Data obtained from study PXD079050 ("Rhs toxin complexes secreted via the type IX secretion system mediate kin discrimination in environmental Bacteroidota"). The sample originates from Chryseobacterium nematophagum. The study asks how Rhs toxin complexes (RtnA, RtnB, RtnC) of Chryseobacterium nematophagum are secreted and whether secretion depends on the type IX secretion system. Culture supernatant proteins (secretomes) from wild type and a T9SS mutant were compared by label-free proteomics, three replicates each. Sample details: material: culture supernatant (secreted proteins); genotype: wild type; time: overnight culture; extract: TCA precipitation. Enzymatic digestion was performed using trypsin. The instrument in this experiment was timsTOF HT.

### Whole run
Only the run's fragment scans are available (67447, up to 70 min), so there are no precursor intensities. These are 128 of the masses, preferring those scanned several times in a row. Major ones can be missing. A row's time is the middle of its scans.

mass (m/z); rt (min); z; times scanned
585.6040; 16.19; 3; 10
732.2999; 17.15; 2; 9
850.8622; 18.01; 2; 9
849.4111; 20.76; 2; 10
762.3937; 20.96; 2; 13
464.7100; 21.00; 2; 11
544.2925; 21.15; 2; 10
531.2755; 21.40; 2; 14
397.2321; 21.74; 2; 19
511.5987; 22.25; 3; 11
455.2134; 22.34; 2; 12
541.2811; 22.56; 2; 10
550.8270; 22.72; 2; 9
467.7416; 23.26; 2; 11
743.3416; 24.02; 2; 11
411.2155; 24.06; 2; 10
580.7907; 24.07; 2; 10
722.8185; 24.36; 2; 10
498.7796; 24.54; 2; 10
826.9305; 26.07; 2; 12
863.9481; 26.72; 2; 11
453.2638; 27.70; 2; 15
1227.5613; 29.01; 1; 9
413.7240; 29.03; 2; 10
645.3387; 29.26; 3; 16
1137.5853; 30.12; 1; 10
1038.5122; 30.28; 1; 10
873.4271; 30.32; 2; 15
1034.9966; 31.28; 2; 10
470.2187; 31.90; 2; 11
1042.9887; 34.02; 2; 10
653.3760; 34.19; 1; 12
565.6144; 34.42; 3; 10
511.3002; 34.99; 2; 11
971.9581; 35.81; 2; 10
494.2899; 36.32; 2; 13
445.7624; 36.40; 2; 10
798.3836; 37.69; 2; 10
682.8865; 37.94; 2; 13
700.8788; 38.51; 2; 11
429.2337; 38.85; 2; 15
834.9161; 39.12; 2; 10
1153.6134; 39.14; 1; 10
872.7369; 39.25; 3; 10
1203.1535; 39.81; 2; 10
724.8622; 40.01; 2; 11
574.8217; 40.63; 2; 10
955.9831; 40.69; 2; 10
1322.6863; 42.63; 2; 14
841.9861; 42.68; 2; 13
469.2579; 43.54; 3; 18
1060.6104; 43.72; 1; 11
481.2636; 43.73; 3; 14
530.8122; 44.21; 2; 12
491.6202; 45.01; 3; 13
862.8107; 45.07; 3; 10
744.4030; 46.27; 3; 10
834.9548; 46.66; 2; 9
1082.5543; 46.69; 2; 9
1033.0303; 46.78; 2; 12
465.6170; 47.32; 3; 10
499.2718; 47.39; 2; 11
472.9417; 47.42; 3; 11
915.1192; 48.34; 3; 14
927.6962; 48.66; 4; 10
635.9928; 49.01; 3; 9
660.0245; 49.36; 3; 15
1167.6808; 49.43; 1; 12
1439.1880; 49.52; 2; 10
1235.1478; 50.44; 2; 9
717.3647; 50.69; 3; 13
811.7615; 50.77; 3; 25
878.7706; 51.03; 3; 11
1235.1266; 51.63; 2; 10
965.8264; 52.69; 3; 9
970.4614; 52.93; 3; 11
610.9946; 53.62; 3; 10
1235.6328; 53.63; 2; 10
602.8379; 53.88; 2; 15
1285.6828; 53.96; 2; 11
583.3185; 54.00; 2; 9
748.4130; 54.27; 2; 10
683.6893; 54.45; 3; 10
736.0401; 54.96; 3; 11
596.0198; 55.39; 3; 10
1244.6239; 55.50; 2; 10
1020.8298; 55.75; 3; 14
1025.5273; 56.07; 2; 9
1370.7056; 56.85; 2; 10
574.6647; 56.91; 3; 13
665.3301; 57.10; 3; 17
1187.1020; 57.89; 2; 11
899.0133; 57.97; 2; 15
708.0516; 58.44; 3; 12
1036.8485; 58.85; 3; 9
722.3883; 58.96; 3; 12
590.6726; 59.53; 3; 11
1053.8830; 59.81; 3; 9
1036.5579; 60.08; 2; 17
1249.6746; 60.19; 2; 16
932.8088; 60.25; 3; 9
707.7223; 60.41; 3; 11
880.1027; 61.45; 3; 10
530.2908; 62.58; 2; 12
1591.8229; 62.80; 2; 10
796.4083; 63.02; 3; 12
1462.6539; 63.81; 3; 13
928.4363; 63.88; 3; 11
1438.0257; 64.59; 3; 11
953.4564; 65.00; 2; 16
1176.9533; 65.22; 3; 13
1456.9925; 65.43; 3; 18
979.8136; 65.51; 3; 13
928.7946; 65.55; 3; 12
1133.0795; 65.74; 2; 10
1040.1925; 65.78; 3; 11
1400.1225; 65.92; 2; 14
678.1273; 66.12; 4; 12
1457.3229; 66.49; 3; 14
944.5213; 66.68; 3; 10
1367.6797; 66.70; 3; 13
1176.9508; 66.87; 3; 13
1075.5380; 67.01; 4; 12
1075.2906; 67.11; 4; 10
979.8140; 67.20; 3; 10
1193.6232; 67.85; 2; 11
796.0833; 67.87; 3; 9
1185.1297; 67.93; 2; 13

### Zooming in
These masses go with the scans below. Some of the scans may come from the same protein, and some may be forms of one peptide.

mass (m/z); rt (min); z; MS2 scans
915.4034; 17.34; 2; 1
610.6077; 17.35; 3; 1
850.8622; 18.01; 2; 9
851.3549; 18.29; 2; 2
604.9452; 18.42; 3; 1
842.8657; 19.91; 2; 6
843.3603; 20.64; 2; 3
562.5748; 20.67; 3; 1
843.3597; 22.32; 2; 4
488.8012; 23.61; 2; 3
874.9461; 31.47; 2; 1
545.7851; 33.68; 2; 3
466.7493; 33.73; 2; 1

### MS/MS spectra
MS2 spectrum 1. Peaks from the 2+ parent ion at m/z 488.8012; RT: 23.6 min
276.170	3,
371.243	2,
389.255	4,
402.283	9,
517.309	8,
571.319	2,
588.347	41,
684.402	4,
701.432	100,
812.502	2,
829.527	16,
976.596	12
Fragment annotation:
mz,ion
402.283,y3 +VKR
517.309,y4 +D
588.347,y5 +A
701.432,y6 +L
829.527,y7 +K
276.170,b2 +FK
389.255,b3 +L
571.319,y5-NH3
684.402,y6-NH3
812.502,y7-NH3
371.243,b3-H2O
976.596,p
Best match: FKLADVKR
Confidence: high

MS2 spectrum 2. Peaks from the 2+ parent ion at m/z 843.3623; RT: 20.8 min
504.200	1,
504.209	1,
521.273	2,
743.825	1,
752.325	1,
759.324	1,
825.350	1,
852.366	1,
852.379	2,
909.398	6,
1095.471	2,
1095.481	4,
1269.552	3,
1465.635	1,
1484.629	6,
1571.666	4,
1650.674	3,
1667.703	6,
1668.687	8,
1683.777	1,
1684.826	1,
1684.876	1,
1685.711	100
Fragment annotation:
mz,ion
521.273,y4
852.379,y7 +TN[Deamidated]D
909.398,y8 +G
1095.481,y9 +W
1269.552,y11 +SS
1484.629,y13 +SQ
1571.666,y14 +S
504.209,b5
1685.711,p
Best match: NSSQSSWGTN[Deamidated]DDMKK
Confidence: fairly high

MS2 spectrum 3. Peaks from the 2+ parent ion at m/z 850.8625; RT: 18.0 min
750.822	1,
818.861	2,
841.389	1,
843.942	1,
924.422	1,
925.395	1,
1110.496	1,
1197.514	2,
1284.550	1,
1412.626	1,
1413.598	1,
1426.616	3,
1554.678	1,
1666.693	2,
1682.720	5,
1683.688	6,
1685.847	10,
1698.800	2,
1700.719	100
Fragment annotation:
mz,ion
924.422,y8
1110.496,y9 +W
1197.514,y10 +S
1284.550,y11 +S
1412.626,y12 +Q
1700.719,p
Best match: NSSQSSWGTNDDM[Oxidation]KK
Confidence: fairly high

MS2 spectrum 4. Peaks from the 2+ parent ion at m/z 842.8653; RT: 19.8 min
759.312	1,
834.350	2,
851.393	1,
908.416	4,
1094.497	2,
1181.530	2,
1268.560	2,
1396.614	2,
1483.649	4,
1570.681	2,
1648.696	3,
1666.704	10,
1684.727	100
Relative to scan 2, the neutral mass is about 0.99 Da lighter. Shifted by that mass: scan 2's y7 to 851.393, y8 to 908.416, y9 to 1094.497, y11 to 1268.560, y13 to 1483.649.
Fragment annotation:
mz,ion
851.393,y7
908.416,y8 +G
1094.497,y9 +W
1181.530,y10 +S
1268.560,y11 +S
1396.614,y12 +Q
1483.649,y13 +S
1570.681,y14 +S
759.312,b7-H2O
1684.727,p
Best match: NSSQSSWGTNDDMKK
Confidence: high

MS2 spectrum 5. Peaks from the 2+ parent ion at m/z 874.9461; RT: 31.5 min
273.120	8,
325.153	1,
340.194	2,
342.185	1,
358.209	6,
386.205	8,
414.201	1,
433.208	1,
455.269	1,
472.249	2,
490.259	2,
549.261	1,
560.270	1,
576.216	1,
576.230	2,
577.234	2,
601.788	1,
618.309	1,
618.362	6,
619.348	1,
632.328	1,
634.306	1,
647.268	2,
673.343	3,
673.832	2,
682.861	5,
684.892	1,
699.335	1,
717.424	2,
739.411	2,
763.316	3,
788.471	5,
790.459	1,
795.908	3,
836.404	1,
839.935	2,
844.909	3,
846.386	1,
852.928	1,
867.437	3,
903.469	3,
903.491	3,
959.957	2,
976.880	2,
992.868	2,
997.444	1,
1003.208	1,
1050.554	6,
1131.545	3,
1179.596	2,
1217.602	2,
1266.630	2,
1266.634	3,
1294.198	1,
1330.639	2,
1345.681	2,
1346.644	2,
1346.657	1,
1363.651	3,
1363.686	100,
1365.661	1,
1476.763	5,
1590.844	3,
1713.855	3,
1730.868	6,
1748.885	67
Fragment annotation:
mz,ion
490.259,y5
618.362,y6 +K
717.424,y7 +V
788.471,y8 +A
903.491,y9 +D
1050.554,y10 +F
1179.596,y11 +E
1266.634,y12 +S
1363.686,y13 +P
1476.763,y14 +I
1590.844,y15 +N
795.908,y15++
273.120,b3 +ASN
386.205,b4 +I
699.335,b7 +PSE
846.386,b8 +F
1131.545,b11 +DAV
1330.639,b13 +KA
472.249,y5-H2O
1345.681,y13-H2O
1346.657,y13-NH3
673.343,y13-H2O++
673.832,y13-NH3++
358.209,a4
1748.885,p
433.208,internal FDAV
576.230,internal PSEFD
647.268,internal PSEFDA
Best match: ASNIPSEFDAVKAGNTK
Confidence: high

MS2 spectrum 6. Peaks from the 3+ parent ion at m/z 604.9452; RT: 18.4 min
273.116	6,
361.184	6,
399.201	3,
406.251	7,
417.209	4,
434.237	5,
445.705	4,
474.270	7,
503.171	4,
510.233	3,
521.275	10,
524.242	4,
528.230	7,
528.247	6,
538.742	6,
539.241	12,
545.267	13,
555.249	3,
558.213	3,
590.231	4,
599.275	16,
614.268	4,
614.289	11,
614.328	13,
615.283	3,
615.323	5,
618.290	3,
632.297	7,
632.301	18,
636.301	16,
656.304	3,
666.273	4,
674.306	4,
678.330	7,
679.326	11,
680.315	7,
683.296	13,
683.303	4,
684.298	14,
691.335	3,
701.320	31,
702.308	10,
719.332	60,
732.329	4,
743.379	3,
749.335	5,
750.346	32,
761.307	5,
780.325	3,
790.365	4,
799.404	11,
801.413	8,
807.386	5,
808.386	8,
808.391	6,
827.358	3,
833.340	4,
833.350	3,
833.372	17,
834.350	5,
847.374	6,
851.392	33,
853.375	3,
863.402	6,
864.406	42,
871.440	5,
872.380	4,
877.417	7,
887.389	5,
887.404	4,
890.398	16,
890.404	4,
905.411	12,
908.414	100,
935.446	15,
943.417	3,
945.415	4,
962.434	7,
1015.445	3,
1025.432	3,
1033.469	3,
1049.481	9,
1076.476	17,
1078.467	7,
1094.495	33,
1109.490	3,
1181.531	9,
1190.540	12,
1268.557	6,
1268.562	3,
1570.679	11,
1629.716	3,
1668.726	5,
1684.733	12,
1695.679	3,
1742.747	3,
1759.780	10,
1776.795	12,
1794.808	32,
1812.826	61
Relative to scan 4, the neutral mass is about 128.10 Da heavier. Shared peaks include that scan's y7, y8, y9, y10, y11 and y14.
Fragment annotation:
mz,ion
406.251,y3 +MKK
521.275,y4 +D
636.301,y5 +D
750.346,y6 +N
851.392,y7 +T
908.414,y8 +G
1094.495,y9 +W
1181.531,y10 +S
1268.557,y11 +S
1570.679,y14 +SSQ
1684.733,y15 +N
417.209,b4
545.267,b5 +Q
632.301,b6 +S
719.332,b7 +S
905.411,b8 +W
962.434,b9 +G
618.290,y5-H2O
732.329,y6-H2O
890.404,y8-H2O
445.705,y8-H2O++
1076.476,y9-H2O
538.742,y9-H2O++
539.241,y9-NH3++
399.201,b4-H2O
528.247,b5-NH3
614.289,b6-H2O
701.320,b7-H2O
702.308,b7-NH3
887.404,b8-H2O
945.415,b9-NH3
691.335,a7
877.417,a8
599.275,p-NH3+++
1812.826,p
Best match: KNSSQSSWGTNDDMKK
Confidence: high

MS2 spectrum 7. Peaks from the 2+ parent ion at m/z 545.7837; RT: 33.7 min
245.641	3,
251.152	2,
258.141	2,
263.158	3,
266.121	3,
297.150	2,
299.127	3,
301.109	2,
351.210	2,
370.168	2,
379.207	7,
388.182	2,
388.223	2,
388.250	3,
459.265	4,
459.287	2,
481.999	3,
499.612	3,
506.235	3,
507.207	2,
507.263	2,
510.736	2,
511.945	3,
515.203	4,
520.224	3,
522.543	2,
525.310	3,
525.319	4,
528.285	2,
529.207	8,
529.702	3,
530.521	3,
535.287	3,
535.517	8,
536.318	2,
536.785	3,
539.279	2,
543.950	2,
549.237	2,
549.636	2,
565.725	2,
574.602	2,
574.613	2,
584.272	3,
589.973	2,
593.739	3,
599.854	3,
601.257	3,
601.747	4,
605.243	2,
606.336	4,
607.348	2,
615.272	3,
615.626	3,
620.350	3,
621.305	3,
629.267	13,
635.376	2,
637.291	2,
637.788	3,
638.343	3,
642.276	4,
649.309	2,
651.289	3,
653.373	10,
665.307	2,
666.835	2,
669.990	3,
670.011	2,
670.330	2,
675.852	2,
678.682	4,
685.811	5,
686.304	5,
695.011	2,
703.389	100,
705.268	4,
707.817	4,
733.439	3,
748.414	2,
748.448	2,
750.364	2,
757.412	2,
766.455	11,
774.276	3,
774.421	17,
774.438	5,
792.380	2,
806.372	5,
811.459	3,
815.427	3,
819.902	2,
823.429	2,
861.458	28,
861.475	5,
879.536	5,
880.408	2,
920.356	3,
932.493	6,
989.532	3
Fragment annotation:
mz,ion
459.265,y4
606.336,y5 +F
703.389,y6 +P
774.421,y7 +A
861.458,y8 +S
932.493,y9 +A
388.182,b5
379.207,y7-NH3++
370.168,b5-H2O
536.785,p-H2O++
Best match: TGASAPFNLGR
Confidence: high

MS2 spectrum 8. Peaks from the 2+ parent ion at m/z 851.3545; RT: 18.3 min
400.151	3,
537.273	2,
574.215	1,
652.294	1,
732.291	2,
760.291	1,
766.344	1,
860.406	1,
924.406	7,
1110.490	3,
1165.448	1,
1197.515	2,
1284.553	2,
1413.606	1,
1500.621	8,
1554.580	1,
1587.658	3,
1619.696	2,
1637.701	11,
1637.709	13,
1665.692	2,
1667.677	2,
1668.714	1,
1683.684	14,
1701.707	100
Against scan 3, this peptide measures about 0.98 Da heavier. Shared peaks include that scan's y8, y9, y10 and y11. Shifted by that mass: scan 3's y12 to 1413.606.
Fragment annotation:
mz,ion
537.273,y4
652.294,y5 +D
766.344,y6 +N
924.406,y8 +GT
1110.490,y9 +W
1197.515,y10 +S
1284.553,y11 +S
1413.606,y12 +Q[Deamidated]
1500.621,y13 +S
1587.658,y14 +S
1165.448,b11
860.406,y8-CH4SO
400.151,b4-H2O
574.215,b6-H2O
760.291,b7-H2O
1701.707,p
Best match: NSSQ[Deamidated]SSWGTNDDM[Oxidation]KK
Confidence: high

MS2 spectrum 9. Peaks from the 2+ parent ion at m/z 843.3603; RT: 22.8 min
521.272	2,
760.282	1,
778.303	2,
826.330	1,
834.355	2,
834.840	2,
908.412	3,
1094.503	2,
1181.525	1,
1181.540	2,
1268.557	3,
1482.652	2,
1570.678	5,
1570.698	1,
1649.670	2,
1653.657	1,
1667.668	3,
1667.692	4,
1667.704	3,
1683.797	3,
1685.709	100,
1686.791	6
Against scan 4, this peptide measures about 0.99 Da heavier. Shared peaks include scan 4's y8, y9, y10, y11 and y14.
Fragment annotation:
mz,ion
521.272,y4
908.412,y8
1094.503,y9 +W
1181.525,y10 +S
1268.557,y11 +S
1570.678,y14 +SSQ
778.303,b7
760.282,b7-H2O
834.355,p-H2O++
834.840,p-NH3++
1685.709,p
Best match: N[Deamidated]SSQSSWGTNDDMKK
Confidence: medium
Runners-up: NSSQ[Deamidated]SSWGTNDDMKK, very low

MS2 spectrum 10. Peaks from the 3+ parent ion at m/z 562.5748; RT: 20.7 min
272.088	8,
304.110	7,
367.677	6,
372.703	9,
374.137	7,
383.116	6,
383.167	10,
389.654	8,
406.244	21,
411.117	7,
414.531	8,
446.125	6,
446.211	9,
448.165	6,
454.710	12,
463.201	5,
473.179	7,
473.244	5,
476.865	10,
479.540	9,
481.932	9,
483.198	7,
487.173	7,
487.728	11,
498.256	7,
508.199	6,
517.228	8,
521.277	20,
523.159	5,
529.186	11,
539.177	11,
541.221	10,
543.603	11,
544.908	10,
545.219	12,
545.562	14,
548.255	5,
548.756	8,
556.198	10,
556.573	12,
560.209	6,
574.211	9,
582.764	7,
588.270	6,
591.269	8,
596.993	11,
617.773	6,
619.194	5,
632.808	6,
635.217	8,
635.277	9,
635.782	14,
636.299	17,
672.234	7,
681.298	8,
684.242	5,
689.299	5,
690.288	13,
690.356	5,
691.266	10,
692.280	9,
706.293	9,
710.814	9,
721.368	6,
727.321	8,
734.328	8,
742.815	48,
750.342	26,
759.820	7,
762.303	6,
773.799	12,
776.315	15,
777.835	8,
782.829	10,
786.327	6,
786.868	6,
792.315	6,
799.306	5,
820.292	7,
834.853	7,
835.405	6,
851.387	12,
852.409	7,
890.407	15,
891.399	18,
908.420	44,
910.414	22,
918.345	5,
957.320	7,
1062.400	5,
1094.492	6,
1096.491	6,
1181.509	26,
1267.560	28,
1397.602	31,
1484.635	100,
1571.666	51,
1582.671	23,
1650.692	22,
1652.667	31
The same neutral mass as scan 2, in a different charge state and at about the same time. A modification may sit on another residue here, which would move the fragments between the two sites. Shared peaks include that scan's y4, y13 and y14.
Fragment annotation:
mz,ion
406.244,y3 +MKK
521.277,y4 +D
636.299,y5 +D
750.342,y6 +N
851.387,y7 +T
908.420,y8 +G
454.710,y8++
1094.492,y9 +W
1181.509,y10 +S
591.269,y10++
1397.602,y12 +Q[Deamidated]S
1484.635,y13 +S
742.815,y13++
1571.666,y14 +S
786.327,y14++
890.407,y8-H2O
891.399,y8-NH3
582.764,y10-NH3++
690.288,y12-H2O++
777.835,y14-NH3++
272.088,b3-NH3
487.173,b5-H2O
574.211,b6-H2O
918.345,b9-H2O
556.573,p-H2O+++
Best match: NSSQ[Deamidated]SSWGTNDDMKK
Confidence: medium

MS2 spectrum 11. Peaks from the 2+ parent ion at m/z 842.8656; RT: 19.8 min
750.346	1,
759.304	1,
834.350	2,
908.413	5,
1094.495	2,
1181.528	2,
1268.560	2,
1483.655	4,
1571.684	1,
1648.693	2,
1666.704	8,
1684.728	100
The same precursor as scan 4 and at about the same time. The peaks in common include scan 4's y8, y9, y10, y11 and y13.
Fragment annotation:
mz,ion
750.346,y6
908.413,y8 +GT
1094.495,y9 +W
1181.528,y10 +S
1268.560,y11 +S
1483.655,y13 +SQ
759.304,b7-H2O
1684.728,p
Best match: NSSQSSWGTNDDMKK
Confidence: fairly high

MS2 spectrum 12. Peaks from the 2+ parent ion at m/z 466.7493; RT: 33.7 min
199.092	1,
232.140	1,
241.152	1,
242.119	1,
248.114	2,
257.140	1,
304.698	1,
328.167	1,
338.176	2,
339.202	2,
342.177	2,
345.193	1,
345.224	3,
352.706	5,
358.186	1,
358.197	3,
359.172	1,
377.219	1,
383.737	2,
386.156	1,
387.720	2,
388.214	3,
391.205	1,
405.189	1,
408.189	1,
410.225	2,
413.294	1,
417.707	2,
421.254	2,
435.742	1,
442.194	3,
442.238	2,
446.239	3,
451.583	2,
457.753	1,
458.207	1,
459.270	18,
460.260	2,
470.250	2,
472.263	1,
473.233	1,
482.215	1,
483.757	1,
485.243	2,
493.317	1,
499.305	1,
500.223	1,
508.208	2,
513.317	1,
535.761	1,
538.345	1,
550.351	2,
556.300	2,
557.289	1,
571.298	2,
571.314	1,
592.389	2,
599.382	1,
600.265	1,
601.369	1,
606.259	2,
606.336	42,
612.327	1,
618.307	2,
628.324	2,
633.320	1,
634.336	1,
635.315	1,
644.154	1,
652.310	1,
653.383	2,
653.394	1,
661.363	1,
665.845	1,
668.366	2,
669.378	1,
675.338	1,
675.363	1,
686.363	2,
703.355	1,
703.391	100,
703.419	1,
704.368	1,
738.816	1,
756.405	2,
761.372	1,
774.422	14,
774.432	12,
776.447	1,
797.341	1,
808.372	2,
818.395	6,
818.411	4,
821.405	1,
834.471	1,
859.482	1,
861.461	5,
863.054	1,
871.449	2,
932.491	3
Relative to scan 7, this peptide measures about 158.07 Da lighter. Shared peaks include that scan's y4, y5, y6, y7 and y8.
Fragment annotation:
mz,ion
232.140,y2 +GR
345.224,y3 +L
459.270,y4 +N
606.336,y5 +F
703.391,y6 +P
774.422,y7 +A
387.720,y7++
861.461,y8 +S
442.238,y4-NH3
686.363,y6-NH3
457.753,p-H2O++
932.491,p
359.172,internal PFN
Best match: ASAPFNLGR
Confidence: high

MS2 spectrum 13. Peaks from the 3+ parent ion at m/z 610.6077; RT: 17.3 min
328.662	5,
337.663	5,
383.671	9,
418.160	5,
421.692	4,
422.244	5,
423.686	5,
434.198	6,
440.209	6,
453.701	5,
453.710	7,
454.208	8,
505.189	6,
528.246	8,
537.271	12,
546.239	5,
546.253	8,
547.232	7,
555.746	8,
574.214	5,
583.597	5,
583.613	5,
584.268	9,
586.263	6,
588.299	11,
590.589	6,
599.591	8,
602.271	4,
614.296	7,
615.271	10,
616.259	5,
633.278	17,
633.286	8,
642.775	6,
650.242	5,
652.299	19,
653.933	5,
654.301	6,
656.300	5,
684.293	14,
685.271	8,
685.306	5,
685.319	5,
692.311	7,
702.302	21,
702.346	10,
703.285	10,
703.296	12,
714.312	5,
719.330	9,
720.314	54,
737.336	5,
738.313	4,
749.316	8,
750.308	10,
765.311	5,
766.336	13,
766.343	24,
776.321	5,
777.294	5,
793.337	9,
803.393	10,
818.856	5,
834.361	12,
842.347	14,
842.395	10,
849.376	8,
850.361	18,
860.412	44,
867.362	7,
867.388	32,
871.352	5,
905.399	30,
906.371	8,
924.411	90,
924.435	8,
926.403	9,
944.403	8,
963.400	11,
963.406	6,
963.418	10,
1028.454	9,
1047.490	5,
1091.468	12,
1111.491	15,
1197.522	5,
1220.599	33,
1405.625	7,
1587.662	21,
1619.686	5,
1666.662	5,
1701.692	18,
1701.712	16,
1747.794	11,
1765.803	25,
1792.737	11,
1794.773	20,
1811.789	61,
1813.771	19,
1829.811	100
Compared with scan 8, this peptide measures about 128.11 Da heavier. The peaks in common include scan 8's y4, y5, y6, y8, y10 and y14.
Fragment annotation:
mz,ion
422.244,y3 +M[Oxidation]KK
537.271,y4 +D
652.299,y5 +D
766.343,y6 +N
383.671,y6++
867.388,y7 +T
434.198,y7++
924.411,y8 +G
555.746,y9++ +W
1197.522,y10 +S
642.775,y11++ +S
1587.662,y14 +SSQ[Deamidated]
1701.712,y15 +N
546.253,b5
633.286,b6 +S
720.314,b7 +S
453.701,b8++ +W
963.418,b9 +G
842.347,b15++
588.299,y5-CH4SO
702.346,y6-CH4SO
749.316,y6-NH3
803.393,y7-CH4SO
849.376,y7-H2O
850.361,y7-NH3
860.412,y8-CH4SO
547.232,y9-NH3++
528.246,b5-H2O
615.271,b6-H2O
616.259,b6-NH3
702.302,b7-H2O
703.285,b7-NH3
1619.686,b15-CH4SO
1666.662,b15-NH3
1829.811,p
418.160,internal NSSQ[Deamidated]
Best match: KNSSQ[Deamidated]SSWGTNDDM[Oxidation]KK
Confidence: low
Runners-up: KN[Deamidated]SSQSSWGTNDDM[Oxidation]KK, very low

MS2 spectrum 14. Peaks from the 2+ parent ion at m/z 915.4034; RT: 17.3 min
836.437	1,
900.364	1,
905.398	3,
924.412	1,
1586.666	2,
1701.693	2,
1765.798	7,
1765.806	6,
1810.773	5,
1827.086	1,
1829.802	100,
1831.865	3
Fragment annotation:
mz,ion
924.412,y8
1586.666,y14
1701.693,y15 +N[Deamidated]
1829.802,p
Best match: KN[Deamidated]SSQSSWGTNDDM[Oxidation]KK
Confidence: low
Runners-up: KNSSQ[Deamidated]SSWGTNDDM[Oxidation]KK, very low; KNSSQSSWGTNDDM[Oxidation]KK with an M+1 precursor, very low

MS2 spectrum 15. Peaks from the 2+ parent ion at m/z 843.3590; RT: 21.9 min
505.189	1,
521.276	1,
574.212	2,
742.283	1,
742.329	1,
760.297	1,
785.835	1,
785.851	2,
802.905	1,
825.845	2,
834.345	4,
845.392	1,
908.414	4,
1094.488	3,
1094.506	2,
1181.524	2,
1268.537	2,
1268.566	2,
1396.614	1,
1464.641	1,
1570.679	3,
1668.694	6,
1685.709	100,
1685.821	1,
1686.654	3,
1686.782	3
Against scan 11, the neutral mass is about 0.99 Da heavier. Recurring here: that scan's y8, y9, y10 and y11.
Fragment annotation:
mz,ion
521.276,y4
908.414,y8
1094.488,y9 +W
1181.524,y10 +S
1268.566,y11 +S
1396.614,y12 +Q
742.329,y13++ +S
1570.679,y14 +S
785.851,y14++
505.189,b5
574.212,b6-H2O
760.297,b7-H2O
834.345,p-H2O++
1685.709,p
Best match: N[Deamidated]SSQSSWGTNDDMKK
Confidence: high

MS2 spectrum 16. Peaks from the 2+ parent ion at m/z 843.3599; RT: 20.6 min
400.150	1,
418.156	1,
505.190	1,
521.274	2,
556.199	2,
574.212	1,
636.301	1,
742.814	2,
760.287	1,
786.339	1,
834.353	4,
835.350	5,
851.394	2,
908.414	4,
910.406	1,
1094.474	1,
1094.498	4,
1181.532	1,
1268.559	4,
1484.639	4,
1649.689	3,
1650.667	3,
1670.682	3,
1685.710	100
Same precursor as scan 15. A modification may sit on another residue here, which would move the fragments between the two sites. Recurring here: scan 15's b5, y4, y8, y9, y10 and y11.
Fragment annotation:
mz,ion
521.274,y4
636.301,y5 +D
851.394,y7 +TN
908.414,y8 +G
1094.498,y9 +W
1181.532,y10 +S
1268.559,y11 +S
1484.639,y13 +SQ[Deamidated]
742.814,y13++
786.339,y14++ +S
418.156,b4
505.190,b5 +S
400.150,b4-H2O
574.212,b6-H2O
760.287,b7-H2O
834.353,p-H2O++
1685.710,p
Best match: NSSQ[Deamidated]SSWGTNDDMKK
Confidence: fairly high

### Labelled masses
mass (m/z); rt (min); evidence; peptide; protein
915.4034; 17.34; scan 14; KN[Deamidated]SSQSSWGTNDDM[Oxidation]KK (only a guess); Zinc metalloprotease (A0A3M7LD45), if the peptide is right
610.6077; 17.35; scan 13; KNSSQ[Deamidated]SSWGTNDDM[Oxidation]KK (site uncertain); Zinc metalloprotease (A0A3M7LD45)
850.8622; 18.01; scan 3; NSSQSSWGTNDDM[Oxidation]KK; Zinc metalloprotease (A0A3M7LD45)
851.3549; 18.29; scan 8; NSSQ[Deamidated]SSWGTNDDM[Oxidation]KK; Zinc metalloprotease (A0A3M7LD45)
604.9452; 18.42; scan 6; KNSSQSSWGTNDDMKK; Zinc metalloprotease (A0A3M7LD45)
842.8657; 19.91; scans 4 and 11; NSSQSSWGTNDDMKK; Zinc metalloprotease (A0A3M7LD45)
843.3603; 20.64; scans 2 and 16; NSSQ[Deamidated]SSWGTNDDMKK; Zinc metalloprotease (A0A3M7LD45)
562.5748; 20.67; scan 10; NSSQ[Deamidated]SSWGTNDDMKK (uncertain); Zinc metalloprotease (A0A3M7LD45), if the peptide is right
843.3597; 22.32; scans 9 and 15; N[Deamidated]SSQSSWGTNDDMKK; Zinc metalloprotease (A0A3M7LD45)
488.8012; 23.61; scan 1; FKLADVKR; Zinc metalloprotease (A0A3M7LD45)
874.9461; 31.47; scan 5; ASNIPSEFDAVKAGNTK; Zinc metalloprotease (A0A3M7LD45)
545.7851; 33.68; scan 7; TGASAPFNLGR; Zinc metalloprotease (A0A3M7LD45)
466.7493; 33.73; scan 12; ASAPFNLGR; Zinc metalloprotease (A0A3M7LD45)

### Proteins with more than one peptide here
- Scans 1, 2, 3, 4, 5, 6, 7, 8, 9, 11, 12, 13, 15 and 16: 6 peptides of Zinc metalloprotease (D1632_04510, A0A3M7LD45). These scans cover residues 129-145, 148-171 and 225-235 of its 330 residues. Scans 10 and 14 may belong here too.